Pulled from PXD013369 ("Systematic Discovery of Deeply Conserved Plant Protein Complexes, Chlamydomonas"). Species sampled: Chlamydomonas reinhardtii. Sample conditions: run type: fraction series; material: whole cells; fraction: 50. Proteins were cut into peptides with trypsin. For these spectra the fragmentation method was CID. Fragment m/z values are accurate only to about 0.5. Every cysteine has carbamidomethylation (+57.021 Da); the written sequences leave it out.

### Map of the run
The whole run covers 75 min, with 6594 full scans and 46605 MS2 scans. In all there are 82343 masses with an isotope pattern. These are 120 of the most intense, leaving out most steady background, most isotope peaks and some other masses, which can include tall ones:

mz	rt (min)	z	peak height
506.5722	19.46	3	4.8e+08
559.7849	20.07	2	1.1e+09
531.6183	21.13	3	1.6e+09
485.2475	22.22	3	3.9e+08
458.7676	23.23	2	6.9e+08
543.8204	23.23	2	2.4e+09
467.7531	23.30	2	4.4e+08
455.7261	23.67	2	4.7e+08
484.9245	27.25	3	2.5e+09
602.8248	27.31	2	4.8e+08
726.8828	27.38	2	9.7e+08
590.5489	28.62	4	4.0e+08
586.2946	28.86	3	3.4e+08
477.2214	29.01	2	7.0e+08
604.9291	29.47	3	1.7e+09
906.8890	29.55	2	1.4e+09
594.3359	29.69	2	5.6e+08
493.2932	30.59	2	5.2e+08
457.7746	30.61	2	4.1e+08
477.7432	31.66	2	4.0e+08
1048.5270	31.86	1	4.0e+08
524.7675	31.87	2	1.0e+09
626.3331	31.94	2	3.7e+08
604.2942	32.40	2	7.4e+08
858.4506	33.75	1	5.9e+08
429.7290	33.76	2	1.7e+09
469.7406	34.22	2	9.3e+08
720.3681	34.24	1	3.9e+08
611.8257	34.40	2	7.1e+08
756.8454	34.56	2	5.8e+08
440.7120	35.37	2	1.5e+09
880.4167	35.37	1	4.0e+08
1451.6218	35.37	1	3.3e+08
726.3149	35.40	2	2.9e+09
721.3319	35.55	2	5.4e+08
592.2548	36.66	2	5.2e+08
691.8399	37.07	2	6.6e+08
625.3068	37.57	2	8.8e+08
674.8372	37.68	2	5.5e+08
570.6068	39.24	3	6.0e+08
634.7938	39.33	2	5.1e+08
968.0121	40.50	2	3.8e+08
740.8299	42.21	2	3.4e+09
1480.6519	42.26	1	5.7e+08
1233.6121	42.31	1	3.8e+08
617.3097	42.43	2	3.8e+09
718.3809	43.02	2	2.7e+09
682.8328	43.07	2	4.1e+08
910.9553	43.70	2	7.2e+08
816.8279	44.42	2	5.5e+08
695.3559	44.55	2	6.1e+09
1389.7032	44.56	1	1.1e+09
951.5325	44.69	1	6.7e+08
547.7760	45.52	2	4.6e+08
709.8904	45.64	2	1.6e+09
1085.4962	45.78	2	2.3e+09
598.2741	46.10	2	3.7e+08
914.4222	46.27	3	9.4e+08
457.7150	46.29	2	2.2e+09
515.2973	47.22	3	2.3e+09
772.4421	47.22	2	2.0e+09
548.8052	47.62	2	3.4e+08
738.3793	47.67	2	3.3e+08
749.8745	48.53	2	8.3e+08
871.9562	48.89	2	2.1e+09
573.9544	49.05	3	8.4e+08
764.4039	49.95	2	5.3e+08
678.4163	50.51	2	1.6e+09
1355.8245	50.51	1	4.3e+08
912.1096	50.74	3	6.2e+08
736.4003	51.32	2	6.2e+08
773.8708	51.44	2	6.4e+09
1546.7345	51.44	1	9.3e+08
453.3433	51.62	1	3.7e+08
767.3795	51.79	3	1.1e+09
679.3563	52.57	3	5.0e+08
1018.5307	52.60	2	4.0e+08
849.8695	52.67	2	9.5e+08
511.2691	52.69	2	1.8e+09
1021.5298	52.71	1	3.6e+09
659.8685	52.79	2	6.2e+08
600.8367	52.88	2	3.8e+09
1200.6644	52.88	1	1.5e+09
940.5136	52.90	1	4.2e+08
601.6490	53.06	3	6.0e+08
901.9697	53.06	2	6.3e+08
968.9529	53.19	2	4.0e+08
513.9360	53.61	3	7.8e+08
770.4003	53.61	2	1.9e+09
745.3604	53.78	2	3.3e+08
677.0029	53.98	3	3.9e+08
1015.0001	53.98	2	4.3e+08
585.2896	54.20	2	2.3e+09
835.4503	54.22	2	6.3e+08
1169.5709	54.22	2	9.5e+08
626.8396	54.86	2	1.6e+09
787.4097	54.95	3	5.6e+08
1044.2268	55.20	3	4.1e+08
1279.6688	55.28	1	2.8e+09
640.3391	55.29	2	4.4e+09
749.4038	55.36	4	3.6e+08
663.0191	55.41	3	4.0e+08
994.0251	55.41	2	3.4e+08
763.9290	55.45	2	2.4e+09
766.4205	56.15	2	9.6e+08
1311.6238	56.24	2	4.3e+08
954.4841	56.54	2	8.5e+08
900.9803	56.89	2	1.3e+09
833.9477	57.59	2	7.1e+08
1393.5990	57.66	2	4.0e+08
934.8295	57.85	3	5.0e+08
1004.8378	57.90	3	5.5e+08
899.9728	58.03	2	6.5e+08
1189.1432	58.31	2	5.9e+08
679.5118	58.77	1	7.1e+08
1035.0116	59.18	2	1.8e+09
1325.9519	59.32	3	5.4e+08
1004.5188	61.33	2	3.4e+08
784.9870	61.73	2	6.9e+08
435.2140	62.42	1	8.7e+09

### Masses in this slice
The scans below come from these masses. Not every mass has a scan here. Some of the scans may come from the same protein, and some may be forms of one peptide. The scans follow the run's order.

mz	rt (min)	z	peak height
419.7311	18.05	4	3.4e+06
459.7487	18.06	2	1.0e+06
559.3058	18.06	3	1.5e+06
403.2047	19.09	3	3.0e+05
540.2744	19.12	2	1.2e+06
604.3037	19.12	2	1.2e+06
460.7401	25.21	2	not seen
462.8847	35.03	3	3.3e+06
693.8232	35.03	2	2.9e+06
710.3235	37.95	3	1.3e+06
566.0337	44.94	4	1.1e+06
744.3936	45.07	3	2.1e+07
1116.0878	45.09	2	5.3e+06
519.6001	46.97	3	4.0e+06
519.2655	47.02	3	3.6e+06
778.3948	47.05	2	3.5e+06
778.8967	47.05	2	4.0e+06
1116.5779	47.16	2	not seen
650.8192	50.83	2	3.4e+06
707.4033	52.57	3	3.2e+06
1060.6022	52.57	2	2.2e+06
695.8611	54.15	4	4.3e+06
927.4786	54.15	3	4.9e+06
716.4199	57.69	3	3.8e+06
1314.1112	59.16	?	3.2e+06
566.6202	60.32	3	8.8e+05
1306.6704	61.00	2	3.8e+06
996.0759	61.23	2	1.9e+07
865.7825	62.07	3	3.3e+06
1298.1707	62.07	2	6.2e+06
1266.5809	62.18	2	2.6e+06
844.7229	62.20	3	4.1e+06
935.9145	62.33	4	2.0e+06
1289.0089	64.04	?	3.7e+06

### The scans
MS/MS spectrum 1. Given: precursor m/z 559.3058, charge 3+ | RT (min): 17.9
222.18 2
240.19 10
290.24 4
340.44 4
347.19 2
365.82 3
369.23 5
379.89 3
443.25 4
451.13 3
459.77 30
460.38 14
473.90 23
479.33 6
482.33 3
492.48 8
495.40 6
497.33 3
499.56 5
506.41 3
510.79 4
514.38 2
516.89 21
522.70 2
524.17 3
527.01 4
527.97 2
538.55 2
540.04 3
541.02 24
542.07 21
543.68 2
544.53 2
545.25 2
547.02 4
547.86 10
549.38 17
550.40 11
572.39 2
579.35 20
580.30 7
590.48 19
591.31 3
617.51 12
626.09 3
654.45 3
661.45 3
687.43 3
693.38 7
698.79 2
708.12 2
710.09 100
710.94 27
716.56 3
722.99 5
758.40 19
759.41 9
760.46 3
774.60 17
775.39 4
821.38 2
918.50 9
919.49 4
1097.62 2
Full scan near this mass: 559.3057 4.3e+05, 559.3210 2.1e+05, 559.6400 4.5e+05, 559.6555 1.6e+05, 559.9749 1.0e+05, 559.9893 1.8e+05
ID: KKGEPFAPGANPLHGR
Posterior probability: 0.99
Protein: formate C-acetyltransferase (CHLRE_01g044800v5, A0A2K3E7P1)
Peak labels: {"y3": 369.23, "y4": 482.33, "y5": 579.35, "y6": 693.38, "y6^2": 347.19, "y8": 821.38, "y9": 918.50, "y9^2": 459.77, "y10^2": 495.40, "y12^2": 617.51, "y14^2": 710.09, "y14^3": 473.90, "y15^2": 774.60, "y15^3": 516.89, "b4": 443.25, "b4^2": 222.18, "b6": 687.43, "b7": 758.40, "b10^2": 492.48, "b11": 1097.62, "b11^2": 549.38, "b13^2": 654.45, "b14^2": 722.99, "b2-NH3": 240.19, "y5+i": 580.30, "b7+i": 759.41, "y9+i": 919.49}

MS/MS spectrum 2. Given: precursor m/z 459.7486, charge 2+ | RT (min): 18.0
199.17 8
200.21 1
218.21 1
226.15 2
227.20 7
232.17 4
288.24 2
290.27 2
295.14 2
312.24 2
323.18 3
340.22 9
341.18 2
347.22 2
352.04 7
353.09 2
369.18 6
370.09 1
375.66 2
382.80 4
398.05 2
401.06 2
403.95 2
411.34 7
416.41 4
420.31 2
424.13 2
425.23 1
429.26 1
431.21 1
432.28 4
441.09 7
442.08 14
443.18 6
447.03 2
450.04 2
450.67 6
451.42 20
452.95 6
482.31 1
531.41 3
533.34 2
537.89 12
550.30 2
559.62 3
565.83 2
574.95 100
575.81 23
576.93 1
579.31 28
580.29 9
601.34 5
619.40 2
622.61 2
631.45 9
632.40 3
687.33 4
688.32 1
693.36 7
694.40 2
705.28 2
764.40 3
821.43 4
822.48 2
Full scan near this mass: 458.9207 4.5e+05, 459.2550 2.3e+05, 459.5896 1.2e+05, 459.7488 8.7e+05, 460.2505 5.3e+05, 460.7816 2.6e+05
Relative to scan 1, the neutral mass is about 757.41 Da lighter. The two peak together, so the shorter may have broken off the longer in the ion source. Shared peaks include that scan's y3, y5, y6 and y8. Shifted by that mass: scan 1's b11 to 340.22 (b4 here).
ID: PGANPLHGR
Posterior probability: 0.99
Protein: formate C-acetyltransferase (CHLRE_01g044800v5, A0A2K3E7P1)
Peak labels: {"y2": 232.17, "y3": 369.18, "y5": 579.31, "y5^2": 290.27, "y6": 693.36, "y7": 764.40, "y7^2": 382.80, "y8": 821.43, "y8^2": 411.34, "b3": 226.15, "b4": 340.22, "b7": 687.33, "b4-NH3": 323.18, "y3+i": 370.09, "y5+i": 580.29, "b7+i": 688.32, "y6+i": 694.40, "y8+i": 822.48}

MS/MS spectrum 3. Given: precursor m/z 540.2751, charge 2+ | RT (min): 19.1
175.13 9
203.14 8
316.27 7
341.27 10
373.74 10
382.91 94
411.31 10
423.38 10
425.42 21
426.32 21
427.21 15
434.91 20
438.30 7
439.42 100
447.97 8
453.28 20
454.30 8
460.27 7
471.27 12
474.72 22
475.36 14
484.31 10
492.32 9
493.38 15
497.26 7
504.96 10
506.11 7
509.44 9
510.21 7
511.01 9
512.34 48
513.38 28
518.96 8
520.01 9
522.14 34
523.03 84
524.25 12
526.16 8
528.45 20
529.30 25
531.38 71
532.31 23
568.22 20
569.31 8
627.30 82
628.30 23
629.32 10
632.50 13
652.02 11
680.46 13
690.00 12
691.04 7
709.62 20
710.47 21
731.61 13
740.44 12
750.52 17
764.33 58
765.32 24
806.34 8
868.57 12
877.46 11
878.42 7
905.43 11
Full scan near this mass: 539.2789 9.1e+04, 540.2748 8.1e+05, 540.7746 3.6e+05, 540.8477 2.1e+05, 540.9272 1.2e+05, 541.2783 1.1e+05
ID: MALHDTHVR
Posterior probability: 0.99
Protein: formate C-acetyltransferase (CHLRE_01g044800v5, A0A2K3E7P1)
Peak labels: {"y1": 175.13, "y3": 411.31, "y4": 512.34, "y5": 627.30, "y6": 764.33, "y6^2": 382.91, "y7": 877.46, "y7^2": 439.42, "y8^2": 474.72, "b2": 203.14, "b3": 316.27, "b4": 453.28, "b5": 568.22, "b7": 806.34, "b8": 905.43, "p-H2O^2": 531.38, "b4+i": 454.30, "b5+i": 569.31, "y5+i": 628.30, "y6+i": 765.32, "y7+i": 878.42}

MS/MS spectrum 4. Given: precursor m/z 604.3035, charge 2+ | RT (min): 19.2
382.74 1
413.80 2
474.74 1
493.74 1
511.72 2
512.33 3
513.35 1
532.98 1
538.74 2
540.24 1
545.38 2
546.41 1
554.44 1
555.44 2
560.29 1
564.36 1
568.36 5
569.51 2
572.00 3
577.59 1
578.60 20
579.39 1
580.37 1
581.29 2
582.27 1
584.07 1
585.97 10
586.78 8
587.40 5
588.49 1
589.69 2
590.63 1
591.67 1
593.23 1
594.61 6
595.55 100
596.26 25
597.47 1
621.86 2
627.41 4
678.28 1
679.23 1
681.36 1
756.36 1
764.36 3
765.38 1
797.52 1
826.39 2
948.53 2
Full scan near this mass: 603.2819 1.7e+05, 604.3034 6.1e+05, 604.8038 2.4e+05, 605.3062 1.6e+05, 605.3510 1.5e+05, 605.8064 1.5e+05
Relative to scan 3, this peptide measures about 128.06 Da heavier. The two peak together, so the shorter may have broken off the longer in the ion source. Shared peaks include scan 3's y4, y5 and y6.
ID: QMALHDTHVR
Posterior probability: 0.85
Protein: formate C-acetyltransferase (CHLRE_01g044800v5, A0A2K3E7P1)
Peak labels: {"y4": 512.33, "y5": 627.41, "y6": 764.36, "y8": 948.53, "p-H2O^2": 595.55, "p-NH3^2": 596.26, "y4+i": 513.35, "y6+i": 765.38}

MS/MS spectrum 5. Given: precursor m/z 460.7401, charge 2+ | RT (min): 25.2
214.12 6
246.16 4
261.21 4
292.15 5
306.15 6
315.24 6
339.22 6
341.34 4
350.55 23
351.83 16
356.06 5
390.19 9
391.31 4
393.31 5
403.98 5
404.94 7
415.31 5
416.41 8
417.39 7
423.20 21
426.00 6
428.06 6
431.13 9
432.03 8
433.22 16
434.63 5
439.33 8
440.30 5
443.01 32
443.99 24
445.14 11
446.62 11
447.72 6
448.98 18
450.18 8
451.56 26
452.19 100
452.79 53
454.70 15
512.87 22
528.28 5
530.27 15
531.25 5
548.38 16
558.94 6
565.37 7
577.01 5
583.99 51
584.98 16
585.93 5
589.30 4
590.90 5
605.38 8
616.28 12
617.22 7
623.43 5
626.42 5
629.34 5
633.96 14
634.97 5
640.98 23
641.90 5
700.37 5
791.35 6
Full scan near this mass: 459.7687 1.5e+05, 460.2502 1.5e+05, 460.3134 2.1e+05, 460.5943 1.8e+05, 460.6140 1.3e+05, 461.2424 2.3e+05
ID: GYAVHFAR
Posterior probability: 0.99
Protein: formate C-acetyltransferase (CHLRE_01g044800v5, A0A2K3E7P1)
Peak labels: {"y2": 246.16, "y3": 393.31, "y4": 530.27, "y5": 629.34, "y6": 700.37, "b3": 292.15, "b5": 528.28, "p-H2O^2": 452.19, "y4+i": 531.25}

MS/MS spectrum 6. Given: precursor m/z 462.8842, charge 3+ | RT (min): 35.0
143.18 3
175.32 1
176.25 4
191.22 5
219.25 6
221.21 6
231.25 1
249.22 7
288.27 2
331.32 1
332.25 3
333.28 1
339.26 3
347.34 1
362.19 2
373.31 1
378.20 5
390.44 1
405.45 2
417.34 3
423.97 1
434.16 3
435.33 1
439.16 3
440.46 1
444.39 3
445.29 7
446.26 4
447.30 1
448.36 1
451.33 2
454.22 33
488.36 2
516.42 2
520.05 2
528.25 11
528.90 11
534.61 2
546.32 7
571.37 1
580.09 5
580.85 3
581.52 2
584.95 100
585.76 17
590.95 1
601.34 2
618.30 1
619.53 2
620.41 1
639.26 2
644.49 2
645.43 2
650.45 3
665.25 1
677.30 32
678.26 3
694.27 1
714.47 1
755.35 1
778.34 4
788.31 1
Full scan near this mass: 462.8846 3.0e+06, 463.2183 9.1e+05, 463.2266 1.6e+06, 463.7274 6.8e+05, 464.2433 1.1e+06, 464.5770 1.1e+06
ID: SMLMDAVEHPEK
Posterior probability: 0.99
Protein: formate C-acetyltransferase (CHLRE_01g044800v5, A0A2K3E7P1)
Peak labels: {"y7^2": 405.45, "y9^2": 528.25, "y10^2": 584.95, "y11^2": 650.45, "b2": 219.25, "b3": 332.25, "b8^2": 439.16, "b4-H2O": 445.29, "a2": 191.22}

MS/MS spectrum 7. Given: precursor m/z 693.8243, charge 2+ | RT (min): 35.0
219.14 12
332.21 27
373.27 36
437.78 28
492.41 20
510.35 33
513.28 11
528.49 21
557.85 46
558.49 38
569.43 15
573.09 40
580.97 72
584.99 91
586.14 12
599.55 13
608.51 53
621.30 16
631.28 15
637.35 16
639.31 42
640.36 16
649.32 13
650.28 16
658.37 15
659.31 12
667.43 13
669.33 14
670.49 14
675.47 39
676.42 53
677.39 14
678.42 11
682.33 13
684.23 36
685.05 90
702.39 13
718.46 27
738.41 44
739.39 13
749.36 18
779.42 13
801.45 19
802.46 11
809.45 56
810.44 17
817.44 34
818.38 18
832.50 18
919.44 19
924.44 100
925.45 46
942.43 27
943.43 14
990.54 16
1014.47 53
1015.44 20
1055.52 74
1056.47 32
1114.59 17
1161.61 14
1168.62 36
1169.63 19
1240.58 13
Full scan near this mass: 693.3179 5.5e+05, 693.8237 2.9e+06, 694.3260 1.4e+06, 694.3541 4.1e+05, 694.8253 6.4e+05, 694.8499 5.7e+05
Same neutral mass as scan 6, at another charge and at about the same time. The peaks in common include that scan's b2, b3, y9^2, y10^2 and y11^2.
ID: SMLMDAVEHPEK
Posterior probability: 0.99
Protein: formate C-acetyltransferase (CHLRE_01g044800v5, A0A2K3E7P1)
Peak labels: {"y3": 373.27, "y4": 510.35, "y5": 639.31, "y6": 738.41, "y7": 809.45, "y8": 924.44, "y9": 1055.52, "y9^2": 528.49, "y10": 1168.62, "y10^2": 584.99, "y11^2": 650.28, "b2": 219.14, "b3": 332.21, "b6": 649.32, "b9": 1014.47, "b11": 1240.58, "b6-H2O": 631.28, "y5-H2O or a6": 621.30, "p-H2O^2": 685.05, "y5+i": 640.36, "y6+i": 739.39, "y7+i": 810.44, "y8+i": 925.45, "b9+i": 1015.44, "y9+i": 1056.47, "y10+i": 1169.63}

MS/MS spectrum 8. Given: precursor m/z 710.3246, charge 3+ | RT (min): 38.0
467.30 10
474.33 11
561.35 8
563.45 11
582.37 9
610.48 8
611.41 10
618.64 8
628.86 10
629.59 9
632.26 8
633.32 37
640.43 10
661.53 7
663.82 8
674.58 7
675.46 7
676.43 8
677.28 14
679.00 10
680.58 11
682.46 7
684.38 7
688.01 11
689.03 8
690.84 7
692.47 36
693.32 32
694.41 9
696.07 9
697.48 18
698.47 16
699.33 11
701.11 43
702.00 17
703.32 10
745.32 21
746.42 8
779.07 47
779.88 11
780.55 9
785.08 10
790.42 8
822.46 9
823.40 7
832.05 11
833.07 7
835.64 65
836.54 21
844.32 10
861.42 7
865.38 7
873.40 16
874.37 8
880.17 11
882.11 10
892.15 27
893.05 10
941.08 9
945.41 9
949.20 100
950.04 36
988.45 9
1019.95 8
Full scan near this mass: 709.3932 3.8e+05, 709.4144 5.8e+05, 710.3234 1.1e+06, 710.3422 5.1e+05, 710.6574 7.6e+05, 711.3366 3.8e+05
ID: TMNIIHYMHDKYDYER
Posterior probability: 0.99
Protein: formate C-acetyltransferase (CHLRE_01g044800v5, A0A2K3E7P1)
Peak labels: {"y3": 467.30, "y4": 582.37, "y5": 745.32, "y7": 988.45, "y8^2": 563.45, "y11^2": 779.07, "y12^2": 835.64, "y13^2": 892.15, "y14^2": 949.20, "y14^3": 633.32, "b13^2": 832.05, "y9^2 or b10^2": 628.86, "y6 or b7": 873.40, "y5+i": 746.42}

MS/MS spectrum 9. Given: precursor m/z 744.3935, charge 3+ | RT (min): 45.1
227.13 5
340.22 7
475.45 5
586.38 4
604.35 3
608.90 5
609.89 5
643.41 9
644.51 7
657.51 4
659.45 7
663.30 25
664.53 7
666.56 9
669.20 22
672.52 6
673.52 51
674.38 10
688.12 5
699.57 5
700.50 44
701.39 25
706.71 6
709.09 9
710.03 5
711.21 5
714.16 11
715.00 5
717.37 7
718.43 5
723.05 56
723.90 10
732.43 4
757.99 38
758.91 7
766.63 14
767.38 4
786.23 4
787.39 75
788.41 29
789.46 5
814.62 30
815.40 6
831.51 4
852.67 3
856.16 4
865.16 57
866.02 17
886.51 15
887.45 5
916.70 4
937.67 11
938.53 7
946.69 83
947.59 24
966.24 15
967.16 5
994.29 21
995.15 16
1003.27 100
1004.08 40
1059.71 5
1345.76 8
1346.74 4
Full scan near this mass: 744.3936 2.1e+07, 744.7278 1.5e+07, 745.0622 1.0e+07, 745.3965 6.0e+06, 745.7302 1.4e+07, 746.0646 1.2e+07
ID: LLLYTLNGGRDEVSGDQVGPK
Posterior probability: 0.99
Protein: formate C-acetyltransferase (CHLRE_01g044800v5, A0A2K3E7P1)
Peak labels: {"y6": 643.41, "y7": 700.50, "y8": 787.39, "y9": 886.51, "y13^2": 672.52, "y15^2": 757.99, "y16^2": 814.62, "y17^2": 865.16, "y18^2": 946.69, "y19^2": 1003.27, "y19^3": 669.20, "y20^2": 1059.71, "b3": 340.22, "b5": 604.35, "b6": 717.37, "b7": 831.51, "b11^2": 608.90, "b12": 1345.76, "b12^2": 673.52, "b13^2": 723.05, "b14^2": 766.63, "b16^2": 852.67, "b17^2": 916.70, "b18^2": 966.24, "y18-H2O^2": 937.67, "b5-H2O": 586.38, "b6-H2O": 699.57, "b13-H2O^2": 714.16, "y13-H2O^2 or y19-H2O^3": 663.30, "y19-H2O^2 or b19^2": 994.29, "y7+i": 701.39, "y8+i": 788.41, "y9+i": 887.45, "b12+i": 1346.74}

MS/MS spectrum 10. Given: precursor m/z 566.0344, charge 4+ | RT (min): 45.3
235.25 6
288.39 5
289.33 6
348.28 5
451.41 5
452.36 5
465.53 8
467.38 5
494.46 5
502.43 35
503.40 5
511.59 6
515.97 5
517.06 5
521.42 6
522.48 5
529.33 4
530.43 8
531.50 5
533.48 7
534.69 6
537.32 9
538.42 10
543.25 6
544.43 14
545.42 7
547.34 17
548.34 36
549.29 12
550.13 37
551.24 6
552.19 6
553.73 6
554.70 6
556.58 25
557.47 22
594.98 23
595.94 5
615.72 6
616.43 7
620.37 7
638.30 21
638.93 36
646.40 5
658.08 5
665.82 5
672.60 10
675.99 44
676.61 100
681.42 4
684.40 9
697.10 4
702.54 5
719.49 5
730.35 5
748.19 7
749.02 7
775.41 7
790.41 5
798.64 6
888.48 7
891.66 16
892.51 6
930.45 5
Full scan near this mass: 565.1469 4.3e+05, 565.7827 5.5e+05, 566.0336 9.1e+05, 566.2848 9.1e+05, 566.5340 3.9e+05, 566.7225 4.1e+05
ID: SM(ox)LMDAVEHPEKYPNLTIR as its M+1 isotope
Posterior probability: 0.70
Close rivals: SMLM(ox)DAVEHPEKYPNLTIR as its M+1 isotope 0.30
Same sequence; the site is what is uncertain.
Protein: formate C-acetyltransferase (CHLRE_01g044800v5, A0A2K3E7P1)
Peak labels for the first candidate: {"y4": 502.43, "y5": 616.43, "y14^3": 556.58, "y15^2": 891.66, "y15^3": 594.98, "y16^3": 638.30, "b3": 348.28, "y4+i": 503.40}

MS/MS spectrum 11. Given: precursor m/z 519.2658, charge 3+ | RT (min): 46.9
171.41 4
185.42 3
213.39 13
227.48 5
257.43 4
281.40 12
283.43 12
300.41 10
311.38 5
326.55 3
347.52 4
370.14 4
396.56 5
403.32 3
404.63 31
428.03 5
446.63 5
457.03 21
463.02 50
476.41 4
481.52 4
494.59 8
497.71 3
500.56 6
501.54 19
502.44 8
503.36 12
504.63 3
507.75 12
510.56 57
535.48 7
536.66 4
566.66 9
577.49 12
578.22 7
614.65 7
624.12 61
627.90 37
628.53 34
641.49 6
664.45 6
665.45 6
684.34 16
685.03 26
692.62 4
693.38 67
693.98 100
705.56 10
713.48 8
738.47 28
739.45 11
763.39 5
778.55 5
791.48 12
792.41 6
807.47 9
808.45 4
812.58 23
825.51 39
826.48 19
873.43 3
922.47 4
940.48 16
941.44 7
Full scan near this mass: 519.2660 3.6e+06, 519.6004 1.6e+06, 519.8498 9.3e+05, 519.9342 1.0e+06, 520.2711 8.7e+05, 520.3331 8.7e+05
ID: GLMTDFKVEGSFPK
Posterior probability: 0.99
Protein: formate C-acetyltransferase (CHLRE_01g044800v5, A0A2K3E7P1)
Peak labels: {"y5": 535.48, "y6": 664.45, "y7": 763.39, "y10^2": 577.49, "y11^2": 627.90, "y12^2": 693.38, "y12^3": 463.02, "b4": 403.32, "b13^2": 705.56, "y12-H2O^2": 684.34}

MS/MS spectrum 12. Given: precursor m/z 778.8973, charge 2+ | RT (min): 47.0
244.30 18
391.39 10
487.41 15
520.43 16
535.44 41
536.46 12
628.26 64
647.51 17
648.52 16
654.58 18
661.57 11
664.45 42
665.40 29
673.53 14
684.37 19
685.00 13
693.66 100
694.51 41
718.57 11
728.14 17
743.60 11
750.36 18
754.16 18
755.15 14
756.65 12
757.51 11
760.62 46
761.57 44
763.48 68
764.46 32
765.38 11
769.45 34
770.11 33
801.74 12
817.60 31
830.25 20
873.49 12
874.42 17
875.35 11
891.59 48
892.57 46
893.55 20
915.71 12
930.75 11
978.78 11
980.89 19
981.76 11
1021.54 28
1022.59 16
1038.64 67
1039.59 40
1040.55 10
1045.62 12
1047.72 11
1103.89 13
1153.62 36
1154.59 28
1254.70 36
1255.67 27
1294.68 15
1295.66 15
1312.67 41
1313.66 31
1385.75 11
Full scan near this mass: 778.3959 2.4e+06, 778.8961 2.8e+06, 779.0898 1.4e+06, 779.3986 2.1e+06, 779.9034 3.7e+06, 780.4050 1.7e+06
ID: GLMTDFKVEGSFPK as its M+1 isotope
Posterior probability: 0.99
Protein: formate C-acetyltransferase (CHLRE_01g044800v5, A0A2K3E7P1)
Peak labels: {"y2": 244.30, "y3": 391.39, "y5": 535.44, "y6": 664.45, "y7": 763.48, "y8": 891.59, "y9": 1038.64, "y10": 1153.62, "y11": 1254.70, "y11^2": 628.26, "y12": 1385.75, "y12^2": 693.66, "b6": 665.40, "b9": 1021.54, "b12": 1312.67, "b8-H2O": 874.42, "b12-H2O": 1294.68, "p-H2O^2": 769.45, "y5+i": 536.46, "y7+i": 764.46, "b8-H2O+i": 875.35, "b9+i": 1022.59, "y9+i": 1039.59, "y10+i": 1154.59, "y11+i": 1255.67, "b12+i": 1313.66}

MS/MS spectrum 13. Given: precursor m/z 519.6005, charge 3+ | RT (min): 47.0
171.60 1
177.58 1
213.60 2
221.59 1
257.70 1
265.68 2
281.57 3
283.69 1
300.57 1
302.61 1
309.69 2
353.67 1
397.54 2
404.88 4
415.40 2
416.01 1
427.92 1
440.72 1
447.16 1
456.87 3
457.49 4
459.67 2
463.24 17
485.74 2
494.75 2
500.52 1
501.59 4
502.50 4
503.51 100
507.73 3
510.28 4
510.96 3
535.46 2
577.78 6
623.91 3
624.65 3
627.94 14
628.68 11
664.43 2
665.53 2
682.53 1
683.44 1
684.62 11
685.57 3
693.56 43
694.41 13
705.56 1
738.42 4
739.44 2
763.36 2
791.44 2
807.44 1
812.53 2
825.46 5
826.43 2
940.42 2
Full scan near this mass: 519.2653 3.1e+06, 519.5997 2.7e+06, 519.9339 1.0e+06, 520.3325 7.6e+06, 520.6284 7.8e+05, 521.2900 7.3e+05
ID: GLMTDFKVEGSFPK as its M+1 isotope
Posterior probability: 0.99
Protein: formate C-acetyltransferase (CHLRE_01g044800v5, A0A2K3E7P1)
Peak labels: {"y5": 535.46, "y11^2": 627.94, "y12^2": 693.56, "y12-H2O^2": 684.62}

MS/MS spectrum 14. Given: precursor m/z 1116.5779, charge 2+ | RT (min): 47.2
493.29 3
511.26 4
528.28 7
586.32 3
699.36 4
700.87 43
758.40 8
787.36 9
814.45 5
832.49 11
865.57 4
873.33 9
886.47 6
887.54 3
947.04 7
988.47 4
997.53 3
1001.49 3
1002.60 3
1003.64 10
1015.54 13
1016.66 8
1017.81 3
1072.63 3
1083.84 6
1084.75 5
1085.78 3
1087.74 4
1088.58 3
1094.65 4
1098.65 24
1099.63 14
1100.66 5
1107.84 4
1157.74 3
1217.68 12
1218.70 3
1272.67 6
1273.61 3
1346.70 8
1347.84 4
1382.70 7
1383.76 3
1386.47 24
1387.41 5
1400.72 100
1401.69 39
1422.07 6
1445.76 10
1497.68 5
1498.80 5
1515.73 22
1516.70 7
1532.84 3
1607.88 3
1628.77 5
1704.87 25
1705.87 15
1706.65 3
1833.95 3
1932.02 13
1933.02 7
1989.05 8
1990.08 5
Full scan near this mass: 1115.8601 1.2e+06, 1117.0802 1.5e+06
Against scan 9, this peptide measures about 0.98 Da heavier. The peaks in common include that scan's y8, y9, y15^2, y17^2, y18^2 and y19^2.
ID: LLLYTLN(deam)GGRDEVSGDQVGPK
Posterior probability: 0.99
Protein: formate C-acetyltransferase (CHLRE_01g044800v5, A0A2K3E7P1)
Peak labels: {"y5": 528.28, "y8": 787.36, "y9": 886.47, "y10": 1015.54, "y14": 1400.72, "y14^2": 700.87, "y15": 1515.73, "y15^2": 758.40, "y16": 1628.77, "y17^2": 865.57, "y18^2": 947.04, "y19^2": 1003.64, "b7": 832.49, "b11": 1217.68, "b12": 1346.70, "b13": 1445.76, "b14": 1532.84, "b16": 1704.87, "b18": 1932.02, "b19": 1989.05, "y5-NH3": 511.26, "y10-H2O": 997.53, "y14-H2O": 1382.70, "y15-H2O": 1497.68, "b5-H2O": 586.32, "b6-H2O": 699.36, "b7-H2O": 814.45, "p-H2O^2": 1107.84, "y9+i": 887.54, "y10+i": 1016.66, "b11+i": 1218.70, "b12+i": 1347.84, "y14+i": 1401.69, "y15-H2O+i": 1498.80, "y15+i": 1516.70, "b16+i": 1705.87, "b18+i": 1933.02, "b19+i": 1990.08}

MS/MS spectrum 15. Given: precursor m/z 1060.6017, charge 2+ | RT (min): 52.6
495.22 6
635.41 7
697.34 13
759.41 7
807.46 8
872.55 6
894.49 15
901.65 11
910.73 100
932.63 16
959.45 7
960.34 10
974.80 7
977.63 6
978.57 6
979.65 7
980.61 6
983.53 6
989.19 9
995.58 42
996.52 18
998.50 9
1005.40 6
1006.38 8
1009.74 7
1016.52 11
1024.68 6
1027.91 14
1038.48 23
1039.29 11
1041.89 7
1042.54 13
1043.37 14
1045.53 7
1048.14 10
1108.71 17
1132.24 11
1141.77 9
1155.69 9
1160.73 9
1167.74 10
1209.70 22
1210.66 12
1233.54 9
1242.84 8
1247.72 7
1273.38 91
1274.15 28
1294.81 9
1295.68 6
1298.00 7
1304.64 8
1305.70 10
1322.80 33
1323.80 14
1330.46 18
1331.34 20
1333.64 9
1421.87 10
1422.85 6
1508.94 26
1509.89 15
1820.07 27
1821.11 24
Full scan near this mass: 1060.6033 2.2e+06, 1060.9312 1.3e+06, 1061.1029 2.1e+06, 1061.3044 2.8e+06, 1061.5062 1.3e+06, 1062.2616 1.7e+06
ID: NSVPTLSVLTITSNVVYGKK
Posterior probability: 0.99
Protein: formate C-acetyltransferase (CHLRE_01g044800v5, A0A2K3E7P1)
Peak labels: {"y4": 495.22, "y7": 807.46, "y9": 995.58, "y10": 1108.71, "y11": 1209.70, "y12": 1322.80, "y13": 1421.87, "y14": 1508.94, "y17": 1820.07, "y17^2": 910.73, "y18^2": 960.34, "y9-H2O": 977.63, "y12-NH3": 1305.70, "y17-H2O^2": 901.65, "y8 or b9-NH3": 894.49, "y9+i": 996.52, "y11+i": 1210.66, "y12+i": 1323.80, "y13+i": 1422.85, "y14+i": 1509.89, "y17+i": 1821.11}

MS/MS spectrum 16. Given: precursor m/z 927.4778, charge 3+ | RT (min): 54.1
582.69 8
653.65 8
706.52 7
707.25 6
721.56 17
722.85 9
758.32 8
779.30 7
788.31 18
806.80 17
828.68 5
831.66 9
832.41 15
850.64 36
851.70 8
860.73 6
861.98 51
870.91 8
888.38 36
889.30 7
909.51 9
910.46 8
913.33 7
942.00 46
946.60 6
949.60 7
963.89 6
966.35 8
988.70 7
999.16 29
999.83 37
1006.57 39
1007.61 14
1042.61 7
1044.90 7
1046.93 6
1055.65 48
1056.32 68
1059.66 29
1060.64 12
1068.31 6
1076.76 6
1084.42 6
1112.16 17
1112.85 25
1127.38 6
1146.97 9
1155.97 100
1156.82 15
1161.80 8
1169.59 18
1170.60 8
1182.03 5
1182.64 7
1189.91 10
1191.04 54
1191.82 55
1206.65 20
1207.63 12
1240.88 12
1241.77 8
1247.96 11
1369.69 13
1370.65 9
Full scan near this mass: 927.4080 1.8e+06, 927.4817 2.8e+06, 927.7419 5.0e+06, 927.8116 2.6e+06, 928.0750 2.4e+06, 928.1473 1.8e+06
ID: ATNLASILDGYFANGGHHINVNVLNR
Posterior probability: 0.99
Protein: formate C-acetyltransferase (CHLRE_01g044800v5, A0A2K3E7P1)
Peak labels: {"y14^2": 758.32, "y18^2": 999.16, "y19^2": 1055.65, "y20^2": 1112.16, "y21^2": 1155.97, "y22^2": 1191.04, "y23^2": 1247.96, "y23^3": 832.41, "b23^2": 1189.91, "y13^2 or b21^3": 722.85, "y15^2 or b24^3": 831.66}

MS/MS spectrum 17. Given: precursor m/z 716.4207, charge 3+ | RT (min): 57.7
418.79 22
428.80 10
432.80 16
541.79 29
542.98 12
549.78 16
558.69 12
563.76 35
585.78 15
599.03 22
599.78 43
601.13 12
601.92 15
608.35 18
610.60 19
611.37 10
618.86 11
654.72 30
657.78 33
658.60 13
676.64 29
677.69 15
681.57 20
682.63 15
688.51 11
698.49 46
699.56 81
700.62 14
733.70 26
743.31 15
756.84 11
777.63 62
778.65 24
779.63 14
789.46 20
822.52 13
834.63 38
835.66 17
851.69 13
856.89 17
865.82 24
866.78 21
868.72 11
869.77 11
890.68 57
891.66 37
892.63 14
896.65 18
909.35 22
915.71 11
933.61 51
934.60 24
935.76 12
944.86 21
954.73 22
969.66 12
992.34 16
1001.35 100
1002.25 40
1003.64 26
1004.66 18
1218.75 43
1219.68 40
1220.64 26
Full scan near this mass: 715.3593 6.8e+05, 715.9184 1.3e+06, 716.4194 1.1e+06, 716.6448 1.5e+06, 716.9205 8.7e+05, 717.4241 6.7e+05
ID: RLLAFGISGLSVVTDSLSAIK
Posterior probability: 0.99
Protein: formate C-acetyltransferase (CHLRE_01g044800v5, A0A2K3E7P1)
Peak labels: {"y7": 733.70, "y8": 834.63, "y9": 933.61, "b9": 915.71, "b11^2": 558.69, "b13^2": 657.78, "b17^2": 865.82, "b18^2": 909.35, "b19^2": 944.86, "b20^2": 1001.35, "y8+i": 835.66, "y9+i": 934.60}

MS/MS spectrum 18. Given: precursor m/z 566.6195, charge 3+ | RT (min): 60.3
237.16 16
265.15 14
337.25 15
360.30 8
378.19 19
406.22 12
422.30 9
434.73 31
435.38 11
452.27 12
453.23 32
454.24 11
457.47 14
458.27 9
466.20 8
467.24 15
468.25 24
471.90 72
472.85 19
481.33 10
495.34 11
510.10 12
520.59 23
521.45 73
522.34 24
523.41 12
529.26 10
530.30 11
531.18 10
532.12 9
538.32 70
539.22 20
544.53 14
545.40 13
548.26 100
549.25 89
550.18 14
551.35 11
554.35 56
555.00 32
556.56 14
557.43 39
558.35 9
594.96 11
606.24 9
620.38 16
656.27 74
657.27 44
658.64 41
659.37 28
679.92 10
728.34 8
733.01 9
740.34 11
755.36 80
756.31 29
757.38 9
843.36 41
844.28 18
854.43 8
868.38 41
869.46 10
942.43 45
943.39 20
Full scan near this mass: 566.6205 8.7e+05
ID: VDEIAEWVVSTFSSK as its M+1 isotope
Posterior probability: 0.90
Protein: formate C-acetyltransferase (CHLRE_01g044800v5, A0A2K3E7P1)
Peak labels: {"y4": 468.25, "y6": 656.27, "y7": 755.36, "y7^2": 378.19, "y8": 854.43, "b7": 843.36, "b7^2": 422.30, "b8": 942.43, "b8^2": 471.90, "b9^2": 521.45, "b12-H2O^2": 679.92, "y7+i": 756.31, "b7+i": 844.28, "b8+i": 943.39}

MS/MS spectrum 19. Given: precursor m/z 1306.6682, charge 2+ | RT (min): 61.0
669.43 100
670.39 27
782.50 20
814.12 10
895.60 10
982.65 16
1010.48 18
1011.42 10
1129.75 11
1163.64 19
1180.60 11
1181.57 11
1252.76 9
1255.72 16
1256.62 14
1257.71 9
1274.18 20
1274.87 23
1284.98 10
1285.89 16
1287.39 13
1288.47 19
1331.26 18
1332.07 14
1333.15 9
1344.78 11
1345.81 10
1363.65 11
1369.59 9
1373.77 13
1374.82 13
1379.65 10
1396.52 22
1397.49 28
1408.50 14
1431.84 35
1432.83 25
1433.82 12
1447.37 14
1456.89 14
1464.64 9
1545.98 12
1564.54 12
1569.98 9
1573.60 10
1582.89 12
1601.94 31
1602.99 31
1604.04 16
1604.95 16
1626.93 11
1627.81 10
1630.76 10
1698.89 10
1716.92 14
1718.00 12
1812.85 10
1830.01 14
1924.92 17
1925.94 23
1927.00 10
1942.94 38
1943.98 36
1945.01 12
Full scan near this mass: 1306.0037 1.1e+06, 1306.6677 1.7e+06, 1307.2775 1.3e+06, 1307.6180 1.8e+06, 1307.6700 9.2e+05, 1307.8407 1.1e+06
ID: LPYTM(ox)CLDGISNTFSLIPQVLGR as its M+1 isotope
Posterior probability: 0.90
Protein: formate C-acetyltransferase (CHLRE_01g044800v5, A0A2K3E7P1)
Peak labels: {"y6": 669.43, "y7": 782.50, "y8": 895.60, "y9": 982.65, "y10": 1129.75, "y12": 1344.78, "y13": 1431.84, "y15": 1601.94, "y16": 1716.92, "y17": 1830.01, "b8": 1010.48, "b10": 1180.60, "b17": 1942.94, "b12-H2O": 1363.65, "b13-H2O": 1464.64, "b16-NH3": 1812.85, "b17-H2O": 1924.92, "b17-NH3": 1925.94, "y6+i": 670.39, "b8+i": 1011.42, "y12+i": 1345.81, "y13+i": 1432.83, "y15+i": 1602.99, "y16+i": 1718.00, "b17-NH3+i": 1927.00, "b17+i": 1943.98}

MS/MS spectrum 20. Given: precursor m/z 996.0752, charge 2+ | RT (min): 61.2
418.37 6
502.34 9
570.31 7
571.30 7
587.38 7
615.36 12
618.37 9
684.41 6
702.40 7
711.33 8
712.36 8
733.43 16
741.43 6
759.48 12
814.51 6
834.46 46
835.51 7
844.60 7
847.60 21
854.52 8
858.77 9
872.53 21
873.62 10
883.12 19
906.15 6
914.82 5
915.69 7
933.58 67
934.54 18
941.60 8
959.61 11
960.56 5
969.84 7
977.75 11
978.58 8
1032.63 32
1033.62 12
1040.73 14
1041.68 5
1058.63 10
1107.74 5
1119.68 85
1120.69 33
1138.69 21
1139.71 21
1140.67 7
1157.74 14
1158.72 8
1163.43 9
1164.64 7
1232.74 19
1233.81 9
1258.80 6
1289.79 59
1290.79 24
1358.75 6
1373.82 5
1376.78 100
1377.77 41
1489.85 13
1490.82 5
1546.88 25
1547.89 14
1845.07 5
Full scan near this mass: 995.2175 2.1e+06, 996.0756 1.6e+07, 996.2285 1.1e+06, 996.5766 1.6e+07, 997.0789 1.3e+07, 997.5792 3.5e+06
Compared with scan 17, this peptide measures about 156.10 Da lighter. The peaks in common include that scan's y7, y8 and y9. Moved by the same mass: scan 17's b9 to 759.48 (b8 here).
ID: LLAFGISGLSVVTDSLSAIK
Posterior probability: 0.99
Protein: formate C-acetyltransferase (CHLRE_01g044800v5, A0A2K3E7P1)
Peak labels: {"y4": 418.37, "y6": 618.37, "y7": 733.43, "y8": 834.46, "y9": 933.58, "y10": 1032.63, "y11": 1119.68, "y12": 1232.74, "y13": 1289.79, "y14": 1376.78, "y15": 1489.85, "y16": 1546.88, "y17^2": 847.60, "y18^2": 883.12, "b5": 502.34, "b6": 615.36, "b7": 702.40, "b8": 759.48, "b9": 872.53, "b10": 959.61, "b11": 1058.63, "b12": 1157.74, "b13": 1258.80, "b14": 1373.82, "b19": 1845.07, "y9-H2O": 915.69, "y14-H2O": 1358.75, "b7-H2O": 684.41, "b8-H2O": 741.43, "b9-H2O": 854.52, "b10-H2O": 941.60, "b11-H2O": 1040.73, "b12-H2O": 1139.71, "a6": 587.38, "a9": 844.60, "y8+i": 835.51, "b9+i": 873.62, "y9+i": 934.54, "b10+i": 960.56, "y10+i": 1033.62, "b11-H2O+i": 1041.68, "y11+i": 1120.69, "b12-H2O+i": 1140.67, "b12+i": 1158.72, "y12+i": 1233.81, "y13+i": 1290.79, "y14+i": 1377.77, "y15+i": 1490.82, "y16+i": 1547.89}

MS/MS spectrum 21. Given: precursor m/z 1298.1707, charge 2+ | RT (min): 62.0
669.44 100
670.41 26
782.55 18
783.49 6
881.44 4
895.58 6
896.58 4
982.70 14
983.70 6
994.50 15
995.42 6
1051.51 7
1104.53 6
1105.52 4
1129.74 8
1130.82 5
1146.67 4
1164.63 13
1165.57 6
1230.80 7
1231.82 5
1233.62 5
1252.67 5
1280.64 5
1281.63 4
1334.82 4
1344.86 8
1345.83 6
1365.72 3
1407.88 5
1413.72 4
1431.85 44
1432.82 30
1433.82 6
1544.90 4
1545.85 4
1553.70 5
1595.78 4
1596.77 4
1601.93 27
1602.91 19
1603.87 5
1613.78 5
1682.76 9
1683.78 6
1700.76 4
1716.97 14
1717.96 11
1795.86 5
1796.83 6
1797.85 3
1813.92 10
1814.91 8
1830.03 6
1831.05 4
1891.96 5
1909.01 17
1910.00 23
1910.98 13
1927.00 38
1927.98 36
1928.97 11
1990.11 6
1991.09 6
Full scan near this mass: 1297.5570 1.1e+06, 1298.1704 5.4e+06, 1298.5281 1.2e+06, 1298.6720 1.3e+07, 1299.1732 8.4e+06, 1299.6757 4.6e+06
ID: LPYTMCLDGISNTFSLIPQVLGR
Posterior probability: 0.99
Protein: formate C-acetyltransferase (CHLRE_01g044800v5, A0A2K3E7P1)
Peak labels: {"y6": 669.44, "y7": 782.55, "y8": 895.58, "y9": 982.70, "y10": 1129.74, "y11": 1230.80, "y12": 1344.86, "y13": 1431.85, "y14": 1544.90, "y15": 1601.93, "y16": 1716.97, "y17": 1830.03, "y18": 1990.11, "b8": 994.50, "b9": 1051.51, "b10": 1164.63, "b12": 1365.72, "b14": 1613.78, "b15": 1700.76, "b16": 1813.92, "b17": 1927.00, "b10-H2O": 1146.67, "b11-H2O": 1233.62, "b14-H2O": 1595.78, "b15-H2O": 1682.76, "b16-H2O": 1795.86, "b17-H2O": 1909.01, "b17-NH3": 1910.00, "y6+i": 670.41, "y7+i": 783.49, "y8+i": 896.58, "y9+i": 983.70, "b8+i": 995.42, "y10+i": 1130.82, "b10+i": 1165.57, "y11+i": 1231.82, "y12+i": 1345.83, "y13+i": 1432.82, "y14+i": 1545.85, "y15+i": 1602.91, "y16+i": 1717.96, "b16+i": 1814.91, "y17+i": 1831.05, "b17-NH3+i": 1910.98, "b17+i": 1927.98, "y18+i": 1991.09}

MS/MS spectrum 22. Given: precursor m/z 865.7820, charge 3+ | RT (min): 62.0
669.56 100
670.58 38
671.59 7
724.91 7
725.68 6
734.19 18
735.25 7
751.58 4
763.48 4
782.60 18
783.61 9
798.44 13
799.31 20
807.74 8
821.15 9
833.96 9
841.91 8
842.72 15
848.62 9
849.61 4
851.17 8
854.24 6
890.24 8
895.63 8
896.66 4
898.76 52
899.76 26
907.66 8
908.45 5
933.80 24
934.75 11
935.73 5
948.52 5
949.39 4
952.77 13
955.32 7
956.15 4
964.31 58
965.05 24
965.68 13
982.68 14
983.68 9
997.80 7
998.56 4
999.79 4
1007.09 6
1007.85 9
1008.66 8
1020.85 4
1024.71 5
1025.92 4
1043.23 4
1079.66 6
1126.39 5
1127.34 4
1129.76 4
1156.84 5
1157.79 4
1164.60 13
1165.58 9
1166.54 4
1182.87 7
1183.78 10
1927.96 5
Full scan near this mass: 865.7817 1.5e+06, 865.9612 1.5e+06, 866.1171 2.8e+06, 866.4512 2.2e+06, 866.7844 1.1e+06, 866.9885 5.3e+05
Same neutral mass as scan 21, in a different charge state and at about the same time. The peaks in common include that scan's b10, y6, y7, y8, y9 and y10.
ID: LPYTMCLDGISNTFSLIPQVLGR
Posterior probability: 0.90
Protein: formate C-acetyltransferase (CHLRE_01g044800v5, A0A2K3E7P1)
Peak labels: {"y6": 669.56, "y7": 782.60, "y8": 895.63, "y9": 982.68, "y10": 1129.76, "b10": 1164.60, "b13^2": 734.19, "b14^2": 807.74, "b16^2": 907.66, "b17^2": 964.31, "b20^2": 1126.39, "b21^2": 1182.87, "y9-NH3": 965.68, "b13-H2O^2": 724.91, "b14-H2O^2": 798.44, "b15-H2O^2": 841.91, "b16-H2O^2": 898.76, "y6+i": 670.58, "y7+i": 783.61, "y8+i": 896.66, "y9+i": 983.68, "b10+i": 1165.58}

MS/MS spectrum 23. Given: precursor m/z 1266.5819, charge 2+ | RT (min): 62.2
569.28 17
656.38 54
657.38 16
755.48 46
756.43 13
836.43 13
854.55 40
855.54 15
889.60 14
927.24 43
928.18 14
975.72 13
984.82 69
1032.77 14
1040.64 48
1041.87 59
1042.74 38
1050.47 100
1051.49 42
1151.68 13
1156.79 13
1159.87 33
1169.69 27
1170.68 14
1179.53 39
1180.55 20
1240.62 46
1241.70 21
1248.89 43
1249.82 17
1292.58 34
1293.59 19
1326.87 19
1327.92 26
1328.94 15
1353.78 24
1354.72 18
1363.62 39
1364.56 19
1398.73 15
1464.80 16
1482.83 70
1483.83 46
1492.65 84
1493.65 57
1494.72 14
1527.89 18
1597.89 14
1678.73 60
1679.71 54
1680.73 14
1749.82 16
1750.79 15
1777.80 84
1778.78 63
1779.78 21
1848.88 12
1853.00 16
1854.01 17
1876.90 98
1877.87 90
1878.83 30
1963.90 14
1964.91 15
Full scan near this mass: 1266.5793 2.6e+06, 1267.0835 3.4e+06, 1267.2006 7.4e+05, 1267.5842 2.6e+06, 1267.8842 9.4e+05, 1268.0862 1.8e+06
ID: YGNDDDRVDEIAEWVVSTFSSK
Posterior probability: 0.99
Protein: formate C-acetyltransferase (CHLRE_01g044800v5, A0A2K3E7P1)
Peak labels: {"y5": 569.28, "y6": 656.38, "y7": 755.48, "y8": 854.55, "y9": 1040.64, "y10": 1169.69, "y11": 1240.62, "y12": 1353.78, "y13": 1482.83, "y14": 1597.89, "y16": 1853.00, "y16^2": 927.24, "y17^2": 984.82, "y20^2": 1156.79, "b7": 836.43, "b9": 1050.47, "b10": 1179.53, "b11": 1292.58, "b12": 1363.62, "b13": 1492.65, "b14": 1678.73, "b15": 1777.80, "b15^2": 889.60, "b16": 1876.90, "b17": 1963.90, "y13-H2O": 1464.80, "y17-H2O^2": 975.72, "a15": 1749.82, "a16": 1848.88, "y6+i": 657.38, "y7+i": 756.43, "y8+i": 855.54, "b9+i": 1051.49, "y10+i": 1170.68, "b10+i": 1180.55, "y11+i": 1241.70, "b11+i": 1293.59, "y12+i": 1354.72, "b12+i": 1364.56, "y13+i": 1483.83, "b13+i": 1493.65, "b14+i": 1679.71, "b15+i": 1778.78, "y16+i": 1854.01, "b16+i": 1877.87, "b17+i": 1964.91}

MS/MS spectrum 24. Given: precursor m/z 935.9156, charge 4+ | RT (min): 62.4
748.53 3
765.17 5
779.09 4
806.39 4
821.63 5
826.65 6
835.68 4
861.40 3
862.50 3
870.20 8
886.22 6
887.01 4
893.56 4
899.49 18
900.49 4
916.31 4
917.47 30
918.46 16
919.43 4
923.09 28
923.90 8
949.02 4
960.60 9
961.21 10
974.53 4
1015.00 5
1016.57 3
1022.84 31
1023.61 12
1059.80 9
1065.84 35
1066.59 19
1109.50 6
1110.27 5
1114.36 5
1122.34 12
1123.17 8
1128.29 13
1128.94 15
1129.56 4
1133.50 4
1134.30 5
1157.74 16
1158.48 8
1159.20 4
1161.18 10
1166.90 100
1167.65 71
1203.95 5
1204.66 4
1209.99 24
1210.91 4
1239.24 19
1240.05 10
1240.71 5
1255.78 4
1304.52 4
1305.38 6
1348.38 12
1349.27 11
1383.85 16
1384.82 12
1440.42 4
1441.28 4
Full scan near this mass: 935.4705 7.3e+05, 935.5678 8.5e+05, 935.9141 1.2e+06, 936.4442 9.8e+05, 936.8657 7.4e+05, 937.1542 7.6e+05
ID: IEDGMEWLASMYANTMNIIHYMHDKYDYER as its M+1 isotope
Posterior probability: 0.98
Protein: formate C-acetyltransferase (CHLRE_01g044800v5, A0A2K3E7P1)
Peak labels: {"y18^2": 1157.74, "y19^2": 1239.24, "y21^2": 1348.38, "y22^2": 1383.85, "y23^3": 960.60, "y24^3": 1022.84, "y25^3": 1065.84, "y27^3": 1128.29, "y28^3": 1166.90, "b7": 861.40, "b8": 974.53, "b20^2": 1161.18, "y17^2 or y27-H2O^3": 1122.34}

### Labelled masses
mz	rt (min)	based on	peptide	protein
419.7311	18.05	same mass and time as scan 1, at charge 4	KKGEPFAPGANPLHGR	formate C-acetyltransferase (A0A2K3E7P1)
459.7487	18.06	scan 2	PGANPLHGR	formate C-acetyltransferase (A0A2K3E7P1)
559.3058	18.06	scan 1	KKGEPFAPGANPLHGR	formate C-acetyltransferase (A0A2K3E7P1)
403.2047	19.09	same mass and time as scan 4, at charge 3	QMALHDTHVR	formate C-acetyltransferase (A0A2K3E7P1)
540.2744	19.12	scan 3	MALHDTHVR	formate C-acetyltransferase (A0A2K3E7P1)
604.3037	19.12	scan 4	QMALHDTHVR	formate C-acetyltransferase (A0A2K3E7P1)
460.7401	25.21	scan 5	GYAVHFAR	formate C-acetyltransferase (A0A2K3E7P1)
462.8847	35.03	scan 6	SMLMDAVEHPEK	formate C-acetyltransferase (A0A2K3E7P1)
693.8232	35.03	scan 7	SMLMDAVEHPEK	formate C-acetyltransferase (A0A2K3E7P1)
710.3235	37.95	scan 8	TMNIIHYMHDKYDYER	formate C-acetyltransferase (A0A2K3E7P1)
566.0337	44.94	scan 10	SM(ox)LMDAVEHPEKYPNLTIR as its M+1 isotope (site uncertain)	formate C-acetyltransferase (A0A2K3E7P1)
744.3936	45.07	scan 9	LLLYTLNGGRDEVSGDQVGPK	formate C-acetyltransferase (A0A2K3E7P1)
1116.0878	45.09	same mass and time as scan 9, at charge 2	LLLYTLNGGRDEVSGDQVGPK	formate C-acetyltransferase (A0A2K3E7P1)
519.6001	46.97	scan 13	GLMTDFKVEGSFPK as its M+1 isotope	formate C-acetyltransferase (A0A2K3E7P1)
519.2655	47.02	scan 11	GLMTDFKVEGSFPK	formate C-acetyltransferase (A0A2K3E7P1)
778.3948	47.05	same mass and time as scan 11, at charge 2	GLMTDFKVEGSFPK	formate C-acetyltransferase (A0A2K3E7P1)
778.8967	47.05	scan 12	GLMTDFKVEGSFPK as its M+1 isotope	formate C-acetyltransferase (A0A2K3E7P1)
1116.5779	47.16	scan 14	LLLYTLN(deam)GGRDEVSGDQVGPK	formate C-acetyltransferase (A0A2K3E7P1)
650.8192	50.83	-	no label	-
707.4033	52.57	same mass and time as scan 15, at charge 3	NSVPTLSVLTITSNVVYGKK	formate C-acetyltransferase (A0A2K3E7P1)
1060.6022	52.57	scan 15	NSVPTLSVLTITSNVVYGKK	formate C-acetyltransferase (A0A2K3E7P1)
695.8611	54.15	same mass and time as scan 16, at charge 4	ATNLASILDGYFANGGHHINVNVLNR	formate C-acetyltransferase (A0A2K3E7P1)
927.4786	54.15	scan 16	ATNLASILDGYFANGGHHINVNVLNR	formate C-acetyltransferase (A0A2K3E7P1)
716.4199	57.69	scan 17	RLLAFGISGLSVVTDSLSAIK	formate C-acetyltransferase (A0A2K3E7P1)
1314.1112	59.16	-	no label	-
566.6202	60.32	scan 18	VDEIAEWVVSTFSSK as its M+1 isotope	formate C-acetyltransferase (A0A2K3E7P1)
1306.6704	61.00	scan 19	LPYTM(ox)CLDGISNTFSLIPQVLGR as its M+1 isotope	formate C-acetyltransferase (A0A2K3E7P1)
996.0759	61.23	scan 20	LLAFGISGLSVVTDSLSAIK	formate C-acetyltransferase (A0A2K3E7P1)
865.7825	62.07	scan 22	LPYTMCLDGISNTFSLIPQVLGR	formate C-acetyltransferase (A0A2K3E7P1)
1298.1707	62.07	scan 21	LPYTMCLDGISNTFSLIPQVLGR	formate C-acetyltransferase (A0A2K3E7P1)
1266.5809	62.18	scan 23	YGNDDDRVDEIAEWVVSTFSSK	formate C-acetyltransferase (A0A2K3E7P1)
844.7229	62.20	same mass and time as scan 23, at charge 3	YGNDDDRVDEIAEWVVSTFSSK	formate C-acetyltransferase (A0A2K3E7P1)
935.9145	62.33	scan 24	IEDGMEWLASMYANTMNIIHYMHDKYDYER as its M+1 isotope	formate C-acetyltransferase (A0A2K3E7P1)
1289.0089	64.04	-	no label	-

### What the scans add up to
- Scans 1, 2, 3, 4, 5, 6, 7, 8, 9, 10, 11, 12, 13, 14, 15, 16, 17, 18, 19, 20, 21, 22, 23 and 24: 18 peptides of formate C-acetyltransferase (CHLRE_01g044800v5, A0A2K3E7P1). These scans cover residues 514-534, 554-583, 585-615, 627-662, 671-690, 699-714, 729-751, 758-802 and 805-812 of its 830 residues.